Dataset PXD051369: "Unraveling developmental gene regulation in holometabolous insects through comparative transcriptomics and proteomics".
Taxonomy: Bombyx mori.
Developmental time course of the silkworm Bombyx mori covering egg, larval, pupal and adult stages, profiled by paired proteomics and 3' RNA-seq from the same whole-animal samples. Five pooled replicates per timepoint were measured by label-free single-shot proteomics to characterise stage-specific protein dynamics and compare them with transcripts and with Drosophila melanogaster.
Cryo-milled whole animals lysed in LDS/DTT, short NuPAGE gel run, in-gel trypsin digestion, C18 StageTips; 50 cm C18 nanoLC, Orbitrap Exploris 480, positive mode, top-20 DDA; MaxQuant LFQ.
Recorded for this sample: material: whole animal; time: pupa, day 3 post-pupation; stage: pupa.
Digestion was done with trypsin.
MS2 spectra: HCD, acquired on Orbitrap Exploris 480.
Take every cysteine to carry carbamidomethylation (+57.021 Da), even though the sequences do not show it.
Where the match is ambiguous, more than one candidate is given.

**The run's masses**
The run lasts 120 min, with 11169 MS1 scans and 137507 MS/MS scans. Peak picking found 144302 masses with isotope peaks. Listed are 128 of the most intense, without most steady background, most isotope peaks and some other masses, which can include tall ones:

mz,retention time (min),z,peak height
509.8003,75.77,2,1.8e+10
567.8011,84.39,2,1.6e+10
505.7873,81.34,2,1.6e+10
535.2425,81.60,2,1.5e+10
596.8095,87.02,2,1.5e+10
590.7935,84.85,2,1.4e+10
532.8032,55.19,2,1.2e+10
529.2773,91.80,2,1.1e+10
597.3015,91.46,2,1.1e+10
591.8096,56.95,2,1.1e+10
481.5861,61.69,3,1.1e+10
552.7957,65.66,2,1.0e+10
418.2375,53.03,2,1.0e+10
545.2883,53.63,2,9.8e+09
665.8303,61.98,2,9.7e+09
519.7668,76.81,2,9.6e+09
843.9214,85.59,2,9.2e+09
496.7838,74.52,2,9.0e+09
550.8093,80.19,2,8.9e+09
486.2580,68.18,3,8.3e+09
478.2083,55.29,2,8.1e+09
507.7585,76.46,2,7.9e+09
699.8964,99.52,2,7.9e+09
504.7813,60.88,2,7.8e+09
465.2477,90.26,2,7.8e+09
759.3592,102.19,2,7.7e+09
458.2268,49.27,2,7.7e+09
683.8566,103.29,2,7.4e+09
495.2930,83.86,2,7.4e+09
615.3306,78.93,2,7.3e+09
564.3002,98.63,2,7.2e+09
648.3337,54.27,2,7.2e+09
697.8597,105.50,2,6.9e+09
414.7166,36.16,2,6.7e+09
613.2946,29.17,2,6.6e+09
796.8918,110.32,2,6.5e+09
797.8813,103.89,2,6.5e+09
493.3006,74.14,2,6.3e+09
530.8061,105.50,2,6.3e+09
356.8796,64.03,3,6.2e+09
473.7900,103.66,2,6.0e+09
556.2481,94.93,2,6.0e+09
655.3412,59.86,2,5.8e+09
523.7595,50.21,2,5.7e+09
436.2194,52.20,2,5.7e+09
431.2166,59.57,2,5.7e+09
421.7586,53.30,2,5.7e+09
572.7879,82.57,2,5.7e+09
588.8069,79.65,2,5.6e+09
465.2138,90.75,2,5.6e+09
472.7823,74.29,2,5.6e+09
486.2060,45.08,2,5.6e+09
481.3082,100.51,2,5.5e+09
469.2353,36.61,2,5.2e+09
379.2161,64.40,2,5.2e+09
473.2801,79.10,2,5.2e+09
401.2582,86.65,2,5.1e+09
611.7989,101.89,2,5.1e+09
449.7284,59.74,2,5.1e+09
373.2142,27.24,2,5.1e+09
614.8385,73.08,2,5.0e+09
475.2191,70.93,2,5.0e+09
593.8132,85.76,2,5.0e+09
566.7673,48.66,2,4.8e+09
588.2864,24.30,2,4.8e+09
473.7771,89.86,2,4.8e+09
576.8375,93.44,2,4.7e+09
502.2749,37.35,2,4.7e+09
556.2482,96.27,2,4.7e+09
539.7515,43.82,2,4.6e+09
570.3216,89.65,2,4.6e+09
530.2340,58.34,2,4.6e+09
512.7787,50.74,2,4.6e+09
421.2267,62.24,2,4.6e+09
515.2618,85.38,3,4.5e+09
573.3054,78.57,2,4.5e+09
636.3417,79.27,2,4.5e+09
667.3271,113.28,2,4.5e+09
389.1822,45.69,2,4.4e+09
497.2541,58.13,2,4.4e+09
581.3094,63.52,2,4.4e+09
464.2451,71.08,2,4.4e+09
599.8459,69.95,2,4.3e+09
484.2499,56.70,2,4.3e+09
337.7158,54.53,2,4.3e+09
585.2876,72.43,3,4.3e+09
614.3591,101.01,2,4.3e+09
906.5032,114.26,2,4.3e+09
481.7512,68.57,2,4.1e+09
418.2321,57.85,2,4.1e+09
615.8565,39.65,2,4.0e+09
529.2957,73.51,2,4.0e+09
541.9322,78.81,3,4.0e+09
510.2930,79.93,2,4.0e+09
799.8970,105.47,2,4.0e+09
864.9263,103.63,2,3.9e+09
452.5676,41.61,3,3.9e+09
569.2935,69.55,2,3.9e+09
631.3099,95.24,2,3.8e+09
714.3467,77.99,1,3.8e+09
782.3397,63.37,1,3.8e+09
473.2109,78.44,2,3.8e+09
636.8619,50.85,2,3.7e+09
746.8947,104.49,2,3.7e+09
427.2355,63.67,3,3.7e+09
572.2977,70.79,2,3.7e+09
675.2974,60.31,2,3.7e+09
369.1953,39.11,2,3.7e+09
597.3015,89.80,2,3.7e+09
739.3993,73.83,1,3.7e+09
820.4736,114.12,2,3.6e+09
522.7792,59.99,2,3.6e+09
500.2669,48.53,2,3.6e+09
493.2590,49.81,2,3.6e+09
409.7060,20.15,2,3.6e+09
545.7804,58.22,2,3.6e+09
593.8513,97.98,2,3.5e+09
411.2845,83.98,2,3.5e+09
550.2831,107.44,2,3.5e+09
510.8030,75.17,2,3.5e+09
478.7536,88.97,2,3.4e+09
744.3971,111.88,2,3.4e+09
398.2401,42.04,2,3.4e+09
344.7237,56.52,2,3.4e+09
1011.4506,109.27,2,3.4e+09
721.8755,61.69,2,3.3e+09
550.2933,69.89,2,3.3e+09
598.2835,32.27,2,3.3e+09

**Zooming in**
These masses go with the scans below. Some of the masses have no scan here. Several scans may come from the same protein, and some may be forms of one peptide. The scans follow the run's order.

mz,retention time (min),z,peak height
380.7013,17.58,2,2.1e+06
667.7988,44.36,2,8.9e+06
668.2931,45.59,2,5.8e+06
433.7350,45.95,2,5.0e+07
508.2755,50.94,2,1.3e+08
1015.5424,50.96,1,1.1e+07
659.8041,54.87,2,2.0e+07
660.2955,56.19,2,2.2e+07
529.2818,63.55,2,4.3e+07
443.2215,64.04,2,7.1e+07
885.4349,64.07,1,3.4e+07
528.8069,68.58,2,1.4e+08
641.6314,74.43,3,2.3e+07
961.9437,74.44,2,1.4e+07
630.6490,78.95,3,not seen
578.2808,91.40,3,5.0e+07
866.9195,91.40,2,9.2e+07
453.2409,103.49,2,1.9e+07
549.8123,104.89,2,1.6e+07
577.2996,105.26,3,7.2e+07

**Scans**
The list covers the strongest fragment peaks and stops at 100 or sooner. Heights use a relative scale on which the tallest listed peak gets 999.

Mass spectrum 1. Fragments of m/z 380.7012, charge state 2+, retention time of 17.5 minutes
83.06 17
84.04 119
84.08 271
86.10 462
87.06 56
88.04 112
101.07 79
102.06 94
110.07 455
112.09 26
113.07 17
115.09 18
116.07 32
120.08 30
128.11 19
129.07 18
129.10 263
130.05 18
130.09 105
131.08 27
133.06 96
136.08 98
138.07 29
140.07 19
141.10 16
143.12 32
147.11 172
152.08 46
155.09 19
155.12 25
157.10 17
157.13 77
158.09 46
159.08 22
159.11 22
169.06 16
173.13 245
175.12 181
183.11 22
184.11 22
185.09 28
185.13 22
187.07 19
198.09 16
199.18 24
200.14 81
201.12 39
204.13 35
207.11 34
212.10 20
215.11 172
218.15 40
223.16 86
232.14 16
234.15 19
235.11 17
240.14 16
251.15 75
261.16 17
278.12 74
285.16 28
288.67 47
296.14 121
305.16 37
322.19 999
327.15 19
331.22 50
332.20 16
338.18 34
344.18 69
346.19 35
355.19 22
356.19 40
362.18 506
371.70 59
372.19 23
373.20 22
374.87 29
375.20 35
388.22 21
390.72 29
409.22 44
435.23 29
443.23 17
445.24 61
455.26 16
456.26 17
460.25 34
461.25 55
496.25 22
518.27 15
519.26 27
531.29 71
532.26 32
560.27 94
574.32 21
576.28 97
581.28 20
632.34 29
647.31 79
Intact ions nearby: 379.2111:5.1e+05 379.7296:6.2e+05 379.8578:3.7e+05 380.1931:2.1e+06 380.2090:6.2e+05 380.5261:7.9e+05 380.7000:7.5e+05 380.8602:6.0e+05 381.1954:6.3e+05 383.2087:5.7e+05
Peptide matches:
* LADASQR (possible)
* QTAEGVR (unlikely)
Different peptides fit this precursor.
Peak identities (first sequence): {"L/I immonium": 86.10, "y1+": 175.12, "Q-NH3 immonium": 84.04, "D immonium": 88.04, "y5+": 576.28, "y6+": 647.31, "Q immonium": 101.07, "a2+": 157.13, "precursor-H2O++": 371.70, "y1-NH3+": 158.09, "R-NH3 immonium": 112.09, "precursor-NH3++": 372.19, "b2+": 185.13, "y4-H2O+": 443.23}

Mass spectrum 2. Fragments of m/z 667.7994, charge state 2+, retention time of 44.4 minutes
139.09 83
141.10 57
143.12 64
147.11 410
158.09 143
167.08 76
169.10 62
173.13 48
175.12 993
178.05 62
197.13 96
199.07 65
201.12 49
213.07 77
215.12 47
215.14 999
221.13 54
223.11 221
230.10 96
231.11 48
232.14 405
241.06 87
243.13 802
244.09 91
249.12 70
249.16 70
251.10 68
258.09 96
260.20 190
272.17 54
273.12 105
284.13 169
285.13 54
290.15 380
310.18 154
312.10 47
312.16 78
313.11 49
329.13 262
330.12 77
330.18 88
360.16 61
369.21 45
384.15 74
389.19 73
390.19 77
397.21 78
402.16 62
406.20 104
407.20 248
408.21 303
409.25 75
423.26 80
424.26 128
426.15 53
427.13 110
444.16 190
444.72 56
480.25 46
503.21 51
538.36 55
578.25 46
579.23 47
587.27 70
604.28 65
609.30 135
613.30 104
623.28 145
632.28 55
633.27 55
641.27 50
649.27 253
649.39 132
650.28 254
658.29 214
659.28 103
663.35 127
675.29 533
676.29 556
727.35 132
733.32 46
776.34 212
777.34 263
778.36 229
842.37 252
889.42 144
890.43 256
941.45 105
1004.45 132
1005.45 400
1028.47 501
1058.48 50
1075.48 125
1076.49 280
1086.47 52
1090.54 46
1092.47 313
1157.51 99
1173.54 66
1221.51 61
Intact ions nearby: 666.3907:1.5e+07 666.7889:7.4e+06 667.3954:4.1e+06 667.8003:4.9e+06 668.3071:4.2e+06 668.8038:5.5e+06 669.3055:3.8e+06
Peptide matches:
* LESYDNGM(+15.99)VYK (confident)
Peak identities: {"a2+": 215.14, "b2+": 243.13, "y9-CH4SO+": 1028.47, "y1+": 147.11, "y8+": 1005.45, "y9+": 1092.47, "y7+": 842.37, "y2+": 310.18, "y6+": 727.35, "y6-CH4SO+": 663.35, "y5+": 613.30, "y10-CH4SO+": 1157.51, "b3-H2O+": 312.16, "y10+": 1221.51}

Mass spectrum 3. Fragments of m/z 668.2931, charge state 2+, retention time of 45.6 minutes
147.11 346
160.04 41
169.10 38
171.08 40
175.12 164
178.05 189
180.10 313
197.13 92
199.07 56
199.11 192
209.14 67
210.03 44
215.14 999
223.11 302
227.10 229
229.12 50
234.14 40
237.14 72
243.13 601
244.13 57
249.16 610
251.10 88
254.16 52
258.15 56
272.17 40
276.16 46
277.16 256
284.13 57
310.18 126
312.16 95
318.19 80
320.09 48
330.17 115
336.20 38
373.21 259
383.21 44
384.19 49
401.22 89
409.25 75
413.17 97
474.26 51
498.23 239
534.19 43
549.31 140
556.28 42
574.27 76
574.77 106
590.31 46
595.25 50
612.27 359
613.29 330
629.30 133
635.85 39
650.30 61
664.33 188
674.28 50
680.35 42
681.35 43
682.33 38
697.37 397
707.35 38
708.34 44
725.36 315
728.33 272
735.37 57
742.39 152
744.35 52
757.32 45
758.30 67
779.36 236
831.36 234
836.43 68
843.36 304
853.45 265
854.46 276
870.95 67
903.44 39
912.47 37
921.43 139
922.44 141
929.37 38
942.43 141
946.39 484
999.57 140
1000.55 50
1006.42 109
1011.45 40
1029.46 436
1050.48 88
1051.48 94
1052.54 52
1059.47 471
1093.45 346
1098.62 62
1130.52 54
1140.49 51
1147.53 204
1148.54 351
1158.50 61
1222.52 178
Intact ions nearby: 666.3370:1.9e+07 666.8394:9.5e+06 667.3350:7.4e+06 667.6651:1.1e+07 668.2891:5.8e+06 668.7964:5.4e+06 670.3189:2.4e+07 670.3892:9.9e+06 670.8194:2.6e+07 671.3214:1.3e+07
Compared with scan 2, this peptide measures about 0.99 Da heavier. The peaks in common include scan 2's b2+, y1+ and y2+. Moved by the same mass: that scan's y6+ to 728.33, y7+ to 843.36, y8+ to 1006.42, y9+ to 1093.45.
Peptide matches:
* LESYDN(+0.98)GM(+15.99)VYK (confident)
Peak identities: {"a2+": 215.14, "b2+": 243.13, "y9-CH4SO+": 1029.46, "y1+": 147.11, "y9+": 1093.45, "y7+": 843.36, "y6+": 728.33, "y7-CH4SO+": 779.36, "y6-CH4SO+": 664.33, "y8-CH4SO+": 942.43, "y5-CH4SO+": 549.31, "y2+": 310.18, "b3+": 330.17, "y8+": 1006.42, "b3-H2O+": 312.16, "y3+": 409.25, "y10-CH4SO+": 1158.50, "int(N(+0.98)GM(+15.99))": 320.09, "y4+": 556.28}

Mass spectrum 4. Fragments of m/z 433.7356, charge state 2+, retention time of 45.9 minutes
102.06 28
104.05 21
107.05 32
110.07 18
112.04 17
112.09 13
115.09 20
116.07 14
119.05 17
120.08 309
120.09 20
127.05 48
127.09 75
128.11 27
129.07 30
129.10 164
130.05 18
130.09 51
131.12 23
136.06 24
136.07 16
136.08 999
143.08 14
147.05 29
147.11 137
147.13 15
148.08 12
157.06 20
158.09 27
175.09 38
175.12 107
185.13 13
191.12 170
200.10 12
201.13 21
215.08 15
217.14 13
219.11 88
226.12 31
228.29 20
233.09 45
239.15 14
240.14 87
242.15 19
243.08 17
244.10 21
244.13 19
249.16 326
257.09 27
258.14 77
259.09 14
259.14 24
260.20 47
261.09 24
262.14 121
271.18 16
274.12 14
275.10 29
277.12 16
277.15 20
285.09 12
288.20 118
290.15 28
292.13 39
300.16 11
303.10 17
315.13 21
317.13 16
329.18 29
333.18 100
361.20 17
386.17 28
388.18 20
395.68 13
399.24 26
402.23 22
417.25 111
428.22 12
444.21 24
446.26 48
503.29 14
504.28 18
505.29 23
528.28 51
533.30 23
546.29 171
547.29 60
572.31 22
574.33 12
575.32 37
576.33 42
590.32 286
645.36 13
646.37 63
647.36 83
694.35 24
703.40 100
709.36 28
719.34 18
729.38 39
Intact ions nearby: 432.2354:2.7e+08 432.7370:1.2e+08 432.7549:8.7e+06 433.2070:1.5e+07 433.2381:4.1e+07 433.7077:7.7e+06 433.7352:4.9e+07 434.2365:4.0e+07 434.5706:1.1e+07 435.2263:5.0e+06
Peptide matches:
* YLGSLADK (confident)
Peak identities: {"Y immonium": 136.08, "a2+": 249.16, "y6+": 590.32, "y1-H2O+": 129.10, "y1+": 147.11, "y2+": 262.14, "y7+": 703.40, "y3+": 333.18, "y5-H2O++": 258.14, "y1-NH3+": 130.09, "y4+": 446.26, "int(GSLA)": 329.18, "b2-H2O+": 259.14, "y5+": 533.30, "y6-H2O+": 572.31, "int(SL)": 201.13, "b2+": 277.15, "y2-H2O+": 244.13, "int(LA)": 185.13, "int(LAD)": 300.16}

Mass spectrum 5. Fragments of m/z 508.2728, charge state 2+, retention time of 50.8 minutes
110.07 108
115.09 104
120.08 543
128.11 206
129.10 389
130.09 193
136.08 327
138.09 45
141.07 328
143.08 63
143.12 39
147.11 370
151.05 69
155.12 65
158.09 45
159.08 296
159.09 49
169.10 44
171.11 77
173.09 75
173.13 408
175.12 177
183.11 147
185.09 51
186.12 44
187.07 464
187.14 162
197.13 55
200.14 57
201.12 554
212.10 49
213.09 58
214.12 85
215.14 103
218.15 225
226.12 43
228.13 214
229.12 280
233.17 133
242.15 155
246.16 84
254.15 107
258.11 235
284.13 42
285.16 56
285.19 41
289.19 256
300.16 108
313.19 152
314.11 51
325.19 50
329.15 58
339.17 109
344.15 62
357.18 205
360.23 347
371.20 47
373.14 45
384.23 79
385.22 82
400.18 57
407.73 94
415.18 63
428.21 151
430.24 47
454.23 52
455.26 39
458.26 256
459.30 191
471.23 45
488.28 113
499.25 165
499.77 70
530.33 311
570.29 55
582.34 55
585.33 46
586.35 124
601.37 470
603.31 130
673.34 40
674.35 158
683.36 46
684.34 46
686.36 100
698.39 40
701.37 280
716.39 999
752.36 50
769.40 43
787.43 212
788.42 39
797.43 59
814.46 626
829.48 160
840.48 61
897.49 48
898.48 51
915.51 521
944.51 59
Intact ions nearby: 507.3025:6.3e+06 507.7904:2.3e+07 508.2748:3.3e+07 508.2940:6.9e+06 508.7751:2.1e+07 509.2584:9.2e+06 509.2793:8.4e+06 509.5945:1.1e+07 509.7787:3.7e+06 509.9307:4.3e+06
Peptide matches:
* ADIDAAVAAAK (probable)
Peak identities: {"y8+": 716.39, "y2-NH3+": 201.12, "y7+": 601.37, "b2+": 187.07, "y1-H2O+": 129.10, "y1+": 147.11, "y4+": 360.23, "y6+": 530.33, "a2+": 159.08, "y3+": 289.19, "int(DAA)": 258.11, "y2+": 218.15, "int(DAAV)": 357.18, "y1-NH3+": 130.09, "y5+": 459.30, "y9+": 829.48, "int(AAV)": 242.15, "int(AAVA)": 313.19, "b3+": 300.16, "int(AAA)": 214.12, "b4+": 415.18, "int(DID)": 344.15, "y10+": 944.51, "y2-H2O+": 200.14, "y8-H2O+": 698.39}

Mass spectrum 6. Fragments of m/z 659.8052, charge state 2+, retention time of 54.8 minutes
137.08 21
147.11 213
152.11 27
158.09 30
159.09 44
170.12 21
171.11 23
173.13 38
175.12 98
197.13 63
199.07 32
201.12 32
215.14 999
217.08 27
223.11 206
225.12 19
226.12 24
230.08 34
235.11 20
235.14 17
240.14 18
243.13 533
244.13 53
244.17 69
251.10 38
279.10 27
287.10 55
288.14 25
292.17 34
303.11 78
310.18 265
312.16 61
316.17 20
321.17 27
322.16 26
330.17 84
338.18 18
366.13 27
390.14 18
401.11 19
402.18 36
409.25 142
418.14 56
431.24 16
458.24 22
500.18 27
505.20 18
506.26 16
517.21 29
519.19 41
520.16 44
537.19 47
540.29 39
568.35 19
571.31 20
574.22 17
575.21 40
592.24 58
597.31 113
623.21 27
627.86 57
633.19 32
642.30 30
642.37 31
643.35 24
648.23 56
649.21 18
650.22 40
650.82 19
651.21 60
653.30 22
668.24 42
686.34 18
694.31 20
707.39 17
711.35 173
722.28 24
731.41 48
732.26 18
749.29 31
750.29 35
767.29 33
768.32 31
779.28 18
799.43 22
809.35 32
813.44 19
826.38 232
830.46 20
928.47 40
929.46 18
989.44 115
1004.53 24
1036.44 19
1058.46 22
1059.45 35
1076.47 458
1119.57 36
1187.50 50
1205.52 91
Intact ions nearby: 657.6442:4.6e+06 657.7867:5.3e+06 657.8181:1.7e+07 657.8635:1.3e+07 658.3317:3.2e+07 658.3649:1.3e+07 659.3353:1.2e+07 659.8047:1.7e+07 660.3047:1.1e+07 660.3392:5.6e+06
Compared with scan 2, the neutral mass is about 15.99 Da lighter. Recurring here: scan 2's b2+, y1+ and y2+. Shifted by that mass: scan 2's y5+ to 597.31, y6+ to 711.35, y7+ to 826.38, y8+ to 989.44, y9+ to 1076.47.
Peptide matches:
* LESYDNGMVYK (confident)
Peak identities: {"a2+": 215.14, "b2+": 243.13, "y9+": 1076.47, "y2+": 310.18, "y7+": 826.38, "y1+": 147.11, "int(SY-CO)": 223.11, "y6+": 711.35, "y3+": 409.25, "y8+": 989.44, "y5+": 597.31, "y10+": 1205.52, "b3+": 330.17, "int(NGM)": 303.11, "b3-H2O+": 312.16, "int(DNGM)": 418.14, "int(DNG)": 287.10, "y10-H2O+": 1187.50, "y4+": 540.29, "int(SY)": 251.10, "int(NGMV)": 402.18, "y9-NH3+": 1059.45, "int(DN)": 230.08, "y2-H2O+": 292.17, "y7-NH3+": 809.35, "int(ES-H2O)": 199.07, "int(ES)": 217.08, "int(SYD)": 366.13, "int(YD)": 279.10, "int(GMV)": 288.14, "y9-H2O+": 1058.46, "b2-H2O+": 225.12}

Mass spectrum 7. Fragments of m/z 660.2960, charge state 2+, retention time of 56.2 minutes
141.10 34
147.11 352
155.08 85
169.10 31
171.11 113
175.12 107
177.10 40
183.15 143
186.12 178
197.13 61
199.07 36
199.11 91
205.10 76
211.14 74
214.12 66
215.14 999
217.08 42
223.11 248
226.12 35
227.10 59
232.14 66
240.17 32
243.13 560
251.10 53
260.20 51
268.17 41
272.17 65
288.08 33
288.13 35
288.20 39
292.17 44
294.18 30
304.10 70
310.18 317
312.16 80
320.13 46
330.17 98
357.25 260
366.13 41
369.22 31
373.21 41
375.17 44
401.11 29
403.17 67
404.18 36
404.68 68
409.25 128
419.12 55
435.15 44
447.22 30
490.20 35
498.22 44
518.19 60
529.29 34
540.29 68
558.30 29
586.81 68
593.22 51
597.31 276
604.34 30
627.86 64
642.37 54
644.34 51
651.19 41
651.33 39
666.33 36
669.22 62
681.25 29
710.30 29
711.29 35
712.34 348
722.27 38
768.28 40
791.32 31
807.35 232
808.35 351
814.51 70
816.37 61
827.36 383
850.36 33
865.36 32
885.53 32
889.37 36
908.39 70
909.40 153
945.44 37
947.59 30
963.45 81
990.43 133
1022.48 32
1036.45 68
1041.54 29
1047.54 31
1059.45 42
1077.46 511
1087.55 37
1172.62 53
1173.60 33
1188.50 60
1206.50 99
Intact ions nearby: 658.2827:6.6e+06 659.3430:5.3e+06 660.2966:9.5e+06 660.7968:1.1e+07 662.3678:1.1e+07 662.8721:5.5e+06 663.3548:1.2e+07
Relative to scan 6, this peptide measures about 0.98 Da heavier. The peaks in common include that scan's b2+, b3+, y1+, y2+, y3+, y4+ and y5+. Moved by the same mass: that scan's y6+ to 712.34, y7+ to 827.36, y8+ to 990.43, y9+ to 1077.46, y10+ to 1206.50.
Peptide matches:
* LESYDN(+0.98)GMVYK (confident)
Peak identities: {"a2+": 215.14, "b2+": 243.13, "y9+": 1077.46, "y7+": 827.36, "y1+": 147.11, "y6+": 712.34, "y2+": 310.18, "y5+": 597.31, "y8+": 990.43, "y3+": 409.25, "y10+": 1206.50, "b3+": 330.17, "b3-H2O+": 312.16, "int(N(+0.98)GM)": 304.10, "y4+": 540.29, "int(N(+0.98)GMV)": 403.17, "y10-H2O+": 1188.50, "int(DN(+0.98)GM)": 419.12, "y2-H2O+": 292.17, "y9-H2O+": 1059.45, "int(ES)": 217.08, "int(SYD)": 366.13, "int(ES-H2O)": 199.07, "int(DN(+0.98)G)": 288.08}

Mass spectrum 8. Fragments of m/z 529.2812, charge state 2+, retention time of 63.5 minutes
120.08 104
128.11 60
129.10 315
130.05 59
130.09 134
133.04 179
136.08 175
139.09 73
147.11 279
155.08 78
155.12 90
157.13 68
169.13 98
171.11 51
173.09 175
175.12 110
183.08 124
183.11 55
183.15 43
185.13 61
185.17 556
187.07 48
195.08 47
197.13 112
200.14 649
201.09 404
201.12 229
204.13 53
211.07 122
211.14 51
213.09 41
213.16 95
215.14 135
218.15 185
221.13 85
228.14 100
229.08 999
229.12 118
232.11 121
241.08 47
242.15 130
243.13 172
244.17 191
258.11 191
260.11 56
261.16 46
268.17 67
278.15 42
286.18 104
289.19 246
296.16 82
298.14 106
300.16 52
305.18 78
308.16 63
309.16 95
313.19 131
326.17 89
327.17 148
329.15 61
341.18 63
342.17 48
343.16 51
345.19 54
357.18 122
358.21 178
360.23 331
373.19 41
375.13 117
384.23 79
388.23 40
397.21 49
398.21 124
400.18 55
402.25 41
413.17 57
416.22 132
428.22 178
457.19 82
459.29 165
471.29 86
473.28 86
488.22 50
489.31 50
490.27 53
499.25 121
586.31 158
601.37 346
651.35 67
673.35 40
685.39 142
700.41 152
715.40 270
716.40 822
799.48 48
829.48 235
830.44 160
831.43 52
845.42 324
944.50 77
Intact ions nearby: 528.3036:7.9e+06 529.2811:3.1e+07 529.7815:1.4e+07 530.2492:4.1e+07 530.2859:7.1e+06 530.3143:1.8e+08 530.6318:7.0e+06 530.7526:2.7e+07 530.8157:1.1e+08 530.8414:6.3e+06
Relative to scan 5, the neutral mass is about 42.02 Da heavier. Shared peaks include scan 5's y1+, y2+, y3+, y4+, y5+, y7+, y8+ and y9+. Shifted by that mass: scan 5's b2+ to 229.08, b3+ to 342.17, b4+ to 457.19.
Peptide matches:
* (+42.01)-ADIDAAVAAAK (probable)
Peak identities: {"b2+": 229.08, "y8+": 716.40, "y2-H2O+": 200.14, "a2+": 201.09, "y7+": 601.37, "y4+": 360.23, "y1-H2O+": 129.10, "y1+": 147.11, "y3+": 289.19, "y9+": 829.48, "y2-NH3+": 201.12, "int(DAA)": 258.11, "y2+": 218.15, "y5+": 459.29, "y1-NH3+": 130.09, "int(AAVA)": 313.19, "int(AAV)": 242.15, "b2-H2O+": 211.07, "int(DAAV)": 357.18, "b4+": 457.19, "int(IDA)": 300.16, "b3+": 342.17}

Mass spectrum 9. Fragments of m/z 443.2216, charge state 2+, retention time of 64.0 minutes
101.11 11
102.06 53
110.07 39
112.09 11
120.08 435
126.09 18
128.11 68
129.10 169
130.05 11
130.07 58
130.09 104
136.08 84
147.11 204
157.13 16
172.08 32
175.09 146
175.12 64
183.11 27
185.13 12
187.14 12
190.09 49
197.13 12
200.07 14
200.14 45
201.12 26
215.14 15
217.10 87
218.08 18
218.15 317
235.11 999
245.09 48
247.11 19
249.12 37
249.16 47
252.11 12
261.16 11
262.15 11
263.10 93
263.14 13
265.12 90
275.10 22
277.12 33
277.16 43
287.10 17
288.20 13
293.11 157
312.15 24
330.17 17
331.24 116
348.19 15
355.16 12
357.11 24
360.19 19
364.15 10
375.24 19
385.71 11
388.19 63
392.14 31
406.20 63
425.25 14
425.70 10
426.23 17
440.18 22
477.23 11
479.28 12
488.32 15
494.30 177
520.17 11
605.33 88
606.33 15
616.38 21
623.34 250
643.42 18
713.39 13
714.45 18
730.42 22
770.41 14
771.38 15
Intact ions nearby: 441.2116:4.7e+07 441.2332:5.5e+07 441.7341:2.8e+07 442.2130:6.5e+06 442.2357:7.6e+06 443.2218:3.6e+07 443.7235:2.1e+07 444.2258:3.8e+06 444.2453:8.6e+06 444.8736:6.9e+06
Peptide matches:
* DFEYLAK (confident)
Peak identities: {"a2+": 235.11, "F immonium": 120.08, "y2+": 218.15, "y5+": 623.34, "y1+": 147.11, "y4+": 494.30, "y1-H2O+": 129.10, "int(EY)": 293.11, "y3+": 331.24, "y1-NH3+": 130.09, "b2+": 263.10, "int(EY-CO)": 265.12, "y5-H2O+": 605.33, "Y immonium": 136.08, "int(EYL-H2O)": 388.19, "int(EYL)": 406.20, "E immonium": 102.06, "b2-H2O+": 245.09, "int(YL-CO)": 249.16, "y2-H2O+": 200.14, "int(YL)": 277.16, "int(FE-CO)": 249.12, "int(FE)": 277.12, "b3+": 392.14, "y2-NH3+": 201.12, "int(EY-H2O)": 275.10, "int(FEY)": 440.18, "int(LA-CO)": 157.13, "int(YLA)": 348.19, "y6+": 770.41, "int(LA)": 185.13, "int(EYLA)": 477.23, "K immonium": 101.11, "y6++": 385.71, "a3+": 364.15}

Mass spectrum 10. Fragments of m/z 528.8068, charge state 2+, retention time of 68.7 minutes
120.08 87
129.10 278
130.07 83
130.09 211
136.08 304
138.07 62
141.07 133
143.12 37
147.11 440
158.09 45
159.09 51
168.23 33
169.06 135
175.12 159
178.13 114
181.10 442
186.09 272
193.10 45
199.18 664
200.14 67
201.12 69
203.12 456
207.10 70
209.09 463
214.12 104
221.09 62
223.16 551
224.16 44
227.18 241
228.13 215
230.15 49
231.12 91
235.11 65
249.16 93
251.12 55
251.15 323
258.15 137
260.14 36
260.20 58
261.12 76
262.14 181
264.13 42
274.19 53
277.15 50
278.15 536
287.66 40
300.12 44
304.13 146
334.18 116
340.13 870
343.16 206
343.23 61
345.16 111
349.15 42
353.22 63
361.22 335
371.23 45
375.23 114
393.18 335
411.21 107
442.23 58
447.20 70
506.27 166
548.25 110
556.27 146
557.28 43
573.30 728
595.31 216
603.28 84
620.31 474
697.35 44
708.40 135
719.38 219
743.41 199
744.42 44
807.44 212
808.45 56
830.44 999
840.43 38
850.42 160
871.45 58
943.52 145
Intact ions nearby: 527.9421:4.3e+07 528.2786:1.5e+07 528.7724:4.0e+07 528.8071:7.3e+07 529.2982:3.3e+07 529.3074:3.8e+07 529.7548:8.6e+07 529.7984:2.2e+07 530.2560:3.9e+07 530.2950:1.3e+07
Peptide matches:
* ILSGIPDSVR (confident)
Peak identities: {"y8+": 830.44, "y5+": 573.30, "a2+": 199.18, "y3+": 361.22, "b2+": 227.18, "y7+": 743.41, "y1+": 175.12, "y5-NH3+": 556.27, "y9+": 943.52, "int(LSG)": 258.15, "b4-H2O+": 353.22, "a4+": 343.23, "y2+": 274.19, "b4+": 371.23, "y1-NH3+": 158.09, "int(PDS)": 300.12}
Looks chimeric with: ANYLGYIDK (2+), giving y1+ 147.11, b2+ 186.09, y2+ 262.14, b3+ 349.15, y3+ 375.23, y5+ 595.31, y6+ 708.40

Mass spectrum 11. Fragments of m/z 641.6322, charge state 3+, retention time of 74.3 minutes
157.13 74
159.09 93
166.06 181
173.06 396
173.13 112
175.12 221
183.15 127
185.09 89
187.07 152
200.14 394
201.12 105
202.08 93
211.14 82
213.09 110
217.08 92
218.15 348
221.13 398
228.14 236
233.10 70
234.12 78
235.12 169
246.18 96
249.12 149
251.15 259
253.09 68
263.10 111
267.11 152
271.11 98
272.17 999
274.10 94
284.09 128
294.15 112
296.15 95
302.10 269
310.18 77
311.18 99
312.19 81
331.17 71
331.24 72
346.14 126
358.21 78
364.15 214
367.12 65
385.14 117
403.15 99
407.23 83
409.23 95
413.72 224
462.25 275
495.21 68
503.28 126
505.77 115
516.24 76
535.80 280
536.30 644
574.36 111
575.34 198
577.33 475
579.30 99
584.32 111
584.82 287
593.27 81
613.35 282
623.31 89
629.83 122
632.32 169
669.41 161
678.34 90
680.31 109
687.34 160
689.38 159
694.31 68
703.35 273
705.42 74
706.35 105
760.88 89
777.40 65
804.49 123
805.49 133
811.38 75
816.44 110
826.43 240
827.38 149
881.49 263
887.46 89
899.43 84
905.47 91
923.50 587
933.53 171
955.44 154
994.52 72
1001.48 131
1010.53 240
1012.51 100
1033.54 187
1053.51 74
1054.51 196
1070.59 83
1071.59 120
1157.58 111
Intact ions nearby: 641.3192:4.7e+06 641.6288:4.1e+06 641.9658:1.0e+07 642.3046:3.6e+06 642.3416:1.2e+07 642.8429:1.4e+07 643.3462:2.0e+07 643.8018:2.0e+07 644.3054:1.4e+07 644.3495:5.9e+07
Peptide matches:
* DGETFDTFSPHDGSVIAK (confident)
Peak identities: {"y9+": 923.50, "b2+": 173.06, "y2-H2O+": 200.14, "y2+": 218.15, "y9++": 462.25, "b3+": 302.10, "y10+": 1010.53, "y8+": 826.43, "y8++": 413.72, "int(TFD)": 364.15, "y13++": 687.34, "y7+": 689.38, "b3-H2O+": 284.09, "int(TFD-H2O)": 346.14, "y12++": 629.83, "b4-H2O+": 385.14, "y10++": 505.77, "y6+": 574.36, "y2-NH3+": 201.12, "b4+": 403.15, "y11++": 579.30, "a3+": 274.10, "y13-H2O++": 678.34, "y14++": 760.88, "int(PHDGSV)": 593.27, "y3+": 331.24}

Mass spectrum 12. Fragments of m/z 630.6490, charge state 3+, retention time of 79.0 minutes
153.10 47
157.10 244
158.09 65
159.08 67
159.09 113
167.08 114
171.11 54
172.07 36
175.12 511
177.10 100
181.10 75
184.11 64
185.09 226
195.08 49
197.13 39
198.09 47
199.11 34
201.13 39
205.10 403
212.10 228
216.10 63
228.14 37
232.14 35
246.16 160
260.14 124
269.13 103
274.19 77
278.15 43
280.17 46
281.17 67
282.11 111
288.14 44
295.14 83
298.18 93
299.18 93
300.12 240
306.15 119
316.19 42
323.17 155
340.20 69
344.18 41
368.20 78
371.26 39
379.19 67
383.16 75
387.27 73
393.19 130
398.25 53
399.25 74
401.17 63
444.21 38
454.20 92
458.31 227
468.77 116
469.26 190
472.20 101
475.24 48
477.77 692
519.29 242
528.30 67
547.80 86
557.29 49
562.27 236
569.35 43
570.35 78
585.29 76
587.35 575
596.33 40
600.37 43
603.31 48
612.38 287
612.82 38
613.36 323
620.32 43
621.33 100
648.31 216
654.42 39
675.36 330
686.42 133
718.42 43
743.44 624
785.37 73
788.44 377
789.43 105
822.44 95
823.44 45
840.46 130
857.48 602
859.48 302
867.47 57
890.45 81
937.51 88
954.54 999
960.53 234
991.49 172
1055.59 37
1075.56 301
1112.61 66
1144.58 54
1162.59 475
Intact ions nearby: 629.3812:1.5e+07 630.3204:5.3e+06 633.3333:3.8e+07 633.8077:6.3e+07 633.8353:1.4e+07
Peptide matches:
* RETFNHLTTWLEDAR with an M+1 precursor (likely)
Peak identities: {"y1+": 175.12, "b5+": 648.31, "y8+": 991.49, "y2+": 246.16, "b6++": 393.19, "W immonium": 159.09, "b2-NH3+": 269.13, "y10++": 621.33, "y7+": 890.45, "y3++": 181.10, "b6+": 785.37, "y1-NH3+": 158.09, "y5+": 603.31, "a5+": 620.32}

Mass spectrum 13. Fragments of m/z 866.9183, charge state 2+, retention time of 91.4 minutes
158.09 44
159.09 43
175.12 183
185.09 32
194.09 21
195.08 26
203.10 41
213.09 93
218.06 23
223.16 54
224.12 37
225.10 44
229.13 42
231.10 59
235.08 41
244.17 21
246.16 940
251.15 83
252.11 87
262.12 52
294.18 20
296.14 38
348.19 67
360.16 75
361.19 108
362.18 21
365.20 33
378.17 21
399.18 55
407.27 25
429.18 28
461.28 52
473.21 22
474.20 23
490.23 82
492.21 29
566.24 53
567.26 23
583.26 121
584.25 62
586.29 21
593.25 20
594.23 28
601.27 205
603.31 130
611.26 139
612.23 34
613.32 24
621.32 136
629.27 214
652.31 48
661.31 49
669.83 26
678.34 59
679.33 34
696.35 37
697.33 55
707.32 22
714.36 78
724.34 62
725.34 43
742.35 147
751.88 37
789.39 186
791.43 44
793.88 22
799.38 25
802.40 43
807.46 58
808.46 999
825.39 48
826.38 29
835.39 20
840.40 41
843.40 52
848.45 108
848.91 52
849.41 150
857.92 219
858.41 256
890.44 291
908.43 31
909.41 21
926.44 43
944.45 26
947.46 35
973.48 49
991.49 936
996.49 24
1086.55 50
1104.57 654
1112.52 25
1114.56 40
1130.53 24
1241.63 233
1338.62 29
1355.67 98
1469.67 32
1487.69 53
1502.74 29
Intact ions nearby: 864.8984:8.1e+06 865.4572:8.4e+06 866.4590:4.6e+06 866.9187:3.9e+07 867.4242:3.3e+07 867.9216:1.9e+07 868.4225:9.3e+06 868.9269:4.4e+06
Peptide matches:
* ETFNHLTTWLEDAR (confident)
Peak identities: {"y2+": 246.16, "y8+": 991.49, "y9+": 1104.57, "y7+": 890.44, "precursor-NH3++": 858.41, "y10+": 1241.63, "precursor-H2O++": 857.92, "b5+": 629.27, "a5+": 601.27, "y6+": 789.39, "y1+": 175.12, "b6+": 742.35, "b5-H2O+": 611.26, "y10++": 621.32, "y5+": 603.31, "y3+": 361.19, "y11+": 1355.67, "b2-H2O+": 213.09, "int(NH)": 252.11, "int(HL)": 251.15, "y4+": 490.23, "a6+": 714.36, "b3-H2O+": 360.16, "b6-H2O+": 724.34, "y11++": 678.34, "b2+": 231.10, "int(FNH)": 399.18, "int(HL-CO)": 223.16, "b12+": 1487.69, "int(FN)": 262.12, "b7+": 843.40, "y9-H2O+": 1086.55, "y8-H2O+": 973.48, "b7-H2O+": 825.39, "y1-NH3+": 158.09, "W immonium": 159.09, "y13++": 802.40, "b8-H2O+": 926.44, "y2-NH3+": 229.13, "a2+": 203.10, "int(NH-CO)": 224.12, "y12++": 751.88, "int(NHL)": 365.20, "b12-H2O+": 1469.67, "b7-NH3+": 826.38, "b4+": 492.21, "y12+": 1502.74, "b8+": 944.45, "y11-NH3++": 669.83, "b9-H2O+": 1112.52, "b9+": 1130.53, "b4-H2O+": 474.20, "y13-NH3++": 793.88, "b3+": 378.17, "y5-NH3+": 586.29}

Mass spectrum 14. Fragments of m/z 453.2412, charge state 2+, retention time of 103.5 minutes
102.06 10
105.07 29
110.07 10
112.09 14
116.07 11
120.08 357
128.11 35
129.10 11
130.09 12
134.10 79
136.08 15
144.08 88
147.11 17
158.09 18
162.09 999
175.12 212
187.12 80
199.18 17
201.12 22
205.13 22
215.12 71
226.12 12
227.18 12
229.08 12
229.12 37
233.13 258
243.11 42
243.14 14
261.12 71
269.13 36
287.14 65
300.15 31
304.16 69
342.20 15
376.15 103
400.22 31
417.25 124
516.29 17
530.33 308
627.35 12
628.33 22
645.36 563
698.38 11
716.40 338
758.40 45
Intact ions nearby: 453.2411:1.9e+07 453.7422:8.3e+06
Peptide matches:
* (+42.01)-FADLIER (probable)
Peak identities: {"a1+": 162.09, "y5+": 645.36, "F immonium": 120.08, "y6+": 716.40, "y4+": 530.33, "a2+": 233.13, "y1+": 175.12, "y3+": 417.25, "b3+": 376.15, "b2+": 261.12, "y2+": 304.16, "y2-NH3+": 287.14, "int(DL)": 229.12, "int(ADL)": 300.15, "y3-NH3+": 400.22, "y5-NH3+": 628.33, "int(DL-CO)": 201.12, "y1-NH3+": 158.09, "int(LI-CO)": 199.18, "int(DLI)": 342.20, "int(IE)": 243.14, "R-NH3 immonium": 112.09, "int(LI)": 227.18, "y5-H2O+": 627.35, "y6-H2O+": 698.38, "E immonium": 102.06}

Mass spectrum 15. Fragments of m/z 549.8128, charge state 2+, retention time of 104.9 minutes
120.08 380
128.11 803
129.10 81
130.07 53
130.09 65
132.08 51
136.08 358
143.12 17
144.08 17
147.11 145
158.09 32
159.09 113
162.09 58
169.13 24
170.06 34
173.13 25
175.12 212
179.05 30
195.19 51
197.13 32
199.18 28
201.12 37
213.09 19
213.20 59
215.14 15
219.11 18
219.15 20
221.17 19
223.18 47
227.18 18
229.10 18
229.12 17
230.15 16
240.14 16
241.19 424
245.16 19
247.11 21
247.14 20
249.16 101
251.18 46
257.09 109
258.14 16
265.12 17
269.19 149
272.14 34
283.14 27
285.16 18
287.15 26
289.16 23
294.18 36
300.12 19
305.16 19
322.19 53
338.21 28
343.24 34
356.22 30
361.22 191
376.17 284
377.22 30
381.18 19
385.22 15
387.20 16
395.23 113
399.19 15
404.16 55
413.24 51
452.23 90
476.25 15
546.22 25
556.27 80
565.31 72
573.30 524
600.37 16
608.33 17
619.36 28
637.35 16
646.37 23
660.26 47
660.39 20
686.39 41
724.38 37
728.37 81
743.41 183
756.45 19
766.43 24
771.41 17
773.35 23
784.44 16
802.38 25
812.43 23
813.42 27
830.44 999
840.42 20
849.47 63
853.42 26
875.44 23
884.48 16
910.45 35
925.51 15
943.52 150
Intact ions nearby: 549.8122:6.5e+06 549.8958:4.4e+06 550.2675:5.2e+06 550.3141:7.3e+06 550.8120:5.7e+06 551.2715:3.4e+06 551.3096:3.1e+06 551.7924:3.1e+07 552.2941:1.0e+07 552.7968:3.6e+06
Compared with scan 10, this peptide measures about 42.01 Da heavier. Recurring here: scan 10's y1+, y3+, y5+, y7+, y8+ and y9+. Moved by the same mass: scan 10's b2+ to 269.19, b4+ to 413.24.
Peptide matches:
* (+42.01)-ILSGIPDSVR (probable)
Peak identities: {"y8+": 830.44, "a1+": 128.11, "y5+": 573.30, "a2+": 241.19, "y1+": 175.12, "y3+": 361.22, "y7+": 743.41, "y9+": 943.52, "b2+": 269.19, "b4-H2O+": 395.23, "y5-NH3+": 556.27, "b4+": 413.24, "b2-H2O+": 251.18, "y6+": 686.39, "int(LS)": 201.12, "y1-NH3+": 158.09, "b3+": 356.22, "b3-H2O+": 338.21, "y5++": 287.15, "int(LS-CO)": 173.13, "y8-H2O+": 812.43, "int(PDS)": 300.12, "int(PD)": 213.09, "int(LSG-H2O)": 240.14, "int(LSG)": 258.14, "int(PDSV)": 399.19, "y9-H2O+": 925.51, "y4+": 476.25}

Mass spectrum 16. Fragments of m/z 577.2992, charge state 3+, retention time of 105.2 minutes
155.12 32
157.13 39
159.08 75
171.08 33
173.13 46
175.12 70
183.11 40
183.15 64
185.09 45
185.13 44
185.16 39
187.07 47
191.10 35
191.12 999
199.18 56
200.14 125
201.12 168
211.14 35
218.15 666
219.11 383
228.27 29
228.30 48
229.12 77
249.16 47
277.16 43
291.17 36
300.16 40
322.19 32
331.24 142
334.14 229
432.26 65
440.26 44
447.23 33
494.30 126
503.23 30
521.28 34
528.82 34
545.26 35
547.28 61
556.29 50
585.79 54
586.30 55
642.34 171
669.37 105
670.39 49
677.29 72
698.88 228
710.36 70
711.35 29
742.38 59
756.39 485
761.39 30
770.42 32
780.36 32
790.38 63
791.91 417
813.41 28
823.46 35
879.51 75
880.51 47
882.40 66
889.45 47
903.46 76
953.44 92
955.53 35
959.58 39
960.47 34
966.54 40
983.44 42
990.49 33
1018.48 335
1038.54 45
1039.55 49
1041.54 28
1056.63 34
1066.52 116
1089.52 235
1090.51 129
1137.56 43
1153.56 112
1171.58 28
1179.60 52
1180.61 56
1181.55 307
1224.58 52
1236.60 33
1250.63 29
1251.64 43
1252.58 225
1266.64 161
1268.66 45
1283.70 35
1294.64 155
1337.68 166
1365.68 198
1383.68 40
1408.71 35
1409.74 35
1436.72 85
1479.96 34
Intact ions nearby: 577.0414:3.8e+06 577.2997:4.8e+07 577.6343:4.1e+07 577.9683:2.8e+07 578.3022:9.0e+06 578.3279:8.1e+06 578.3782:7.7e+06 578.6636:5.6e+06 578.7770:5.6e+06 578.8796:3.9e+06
Against scan 9, this peptide measures about 844.45 Da heavier. Recurring here: that scan's y2+, y3+, y4+ and y6+. Shifted by that mass: scan 9's b3+ to 1236.60 (b10+ here).
Peptide matches:
* FADLIERDFEYLAK (confident)
Peak identities: {"a2+": 191.12, "y2+": 218.15, "y12++": 756.39, "y13++": 791.91, "b2+": 219.11, "b9-H2O+": 1089.52, "b3+": 334.14, "y11++": 698.88, "y10++": 642.34, "y2-NH3+": 201.12, "y10-NH3+": 1266.64, "y3+": 331.24, "b9-NH3+": 1090.51, "y4+": 494.30, "y2-H2O+": 200.14, "y9-NH3+": 1153.56, "int(DL)": 229.12, "int(AD-CO)": 159.08, "y9++ M+1": 586.30, "y9++": 585.79, "int(YL-CO)": 249.16, "int(AD)": 187.07, "int(LA)": 185.13, "int(YL)": 277.16, "int(ADL)": 300.16, "int(LA-CO)": 157.13, "b9-H2O++": 545.26, "y8++": 521.28, "b8+": 960.47, "b10+": 1236.60, "b4+": 447.23, "y6+": 770.42, "y8+": 1041.54}

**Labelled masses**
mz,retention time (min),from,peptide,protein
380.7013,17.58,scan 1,LADASQR (uncertain),"Aldehyde dehydrogenase domain-containing protein (A0A8R2APB6), if the peptide is right"
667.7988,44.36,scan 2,LESYDNGM(+15.99)VYK,Aldehyde dehydrogenase domain-containing protein (A0A8R2APB6)
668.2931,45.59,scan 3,LESYDN(+0.98)GM(+15.99)VYK,Aldehyde dehydrogenase domain-containing protein (A0A8R2APB6)
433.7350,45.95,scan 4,YLGSLADK,Aldehyde dehydrogenase domain-containing protein (A0A8R2APB6)
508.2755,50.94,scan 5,ADIDAAVAAAK,Aldehyde dehydrogenase domain-containing protein (A0A8R2APB6)
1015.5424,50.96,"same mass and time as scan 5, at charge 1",ADIDAAVAAAK,Aldehyde dehydrogenase domain-containing protein (A0A8R2APB6)
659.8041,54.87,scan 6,LESYDNGMVYK,Aldehyde dehydrogenase domain-containing protein (A0A8R2APB6)
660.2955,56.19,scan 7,LESYDN(+0.98)GMVYK,Aldehyde dehydrogenase domain-containing protein (A0A8R2APB6)
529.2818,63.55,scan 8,(+42.01)-ADIDAAVAAAK,Aldehyde dehydrogenase domain-containing protein (A0A8R2APB6)
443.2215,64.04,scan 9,DFEYLAK,Aldehyde dehydrogenase domain-containing protein (A0A8R2APB6)
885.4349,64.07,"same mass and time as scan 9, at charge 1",DFEYLAK,Aldehyde dehydrogenase domain-containing protein (A0A8R2APB6)
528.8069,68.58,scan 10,ILSGIPDSVR,Aldehyde dehydrogenase domain-containing protein (A0A8R2APB6)
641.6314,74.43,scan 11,DGETFDTFSPHDGSVIAK,Aldehyde dehydrogenase domain-containing protein (A0A8R2APB6)
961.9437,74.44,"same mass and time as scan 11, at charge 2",DGETFDTFSPHDGSVIAK,Aldehyde dehydrogenase domain-containing protein (A0A8R2APB6)
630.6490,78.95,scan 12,RETFNHLTTWLEDAR with an M+1 precursor (uncertain),"Ras-related protein Rab-2A (A0A8R2C9I4), if the peptide is right"
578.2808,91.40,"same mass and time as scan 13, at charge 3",ETFNHLTTWLEDAR,Ras-related protein Rab-2A (A0A8R2C9I4)
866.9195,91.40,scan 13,ETFNHLTTWLEDAR,Ras-related protein Rab-2A (A0A8R2C9I4)
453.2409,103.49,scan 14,(+42.01)-FADLIER,Aldehyde dehydrogenase domain-containing protein (A0A8R2APB6)
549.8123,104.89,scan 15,(+42.01)-ILSGIPDSVR,Aldehyde dehydrogenase domain-containing protein (A0A8R2APB6)
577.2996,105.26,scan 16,FADLIERDFEYLAK,Aldehyde dehydrogenase domain-containing protein (A0A8R2APB6)

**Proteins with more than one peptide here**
- Scans 2, 3, 4, 5, 6, 7, 8, 9, 10, 11, 14, 15 and 16: 8 peptides of Aldehyde dehydrogenase domain-containing protein (101740694, A0A8R2APB6). These scans cover residues 21-38, 45-55, 79-103 and 108-125 of its 486 residues. Scan 1 may belong here too.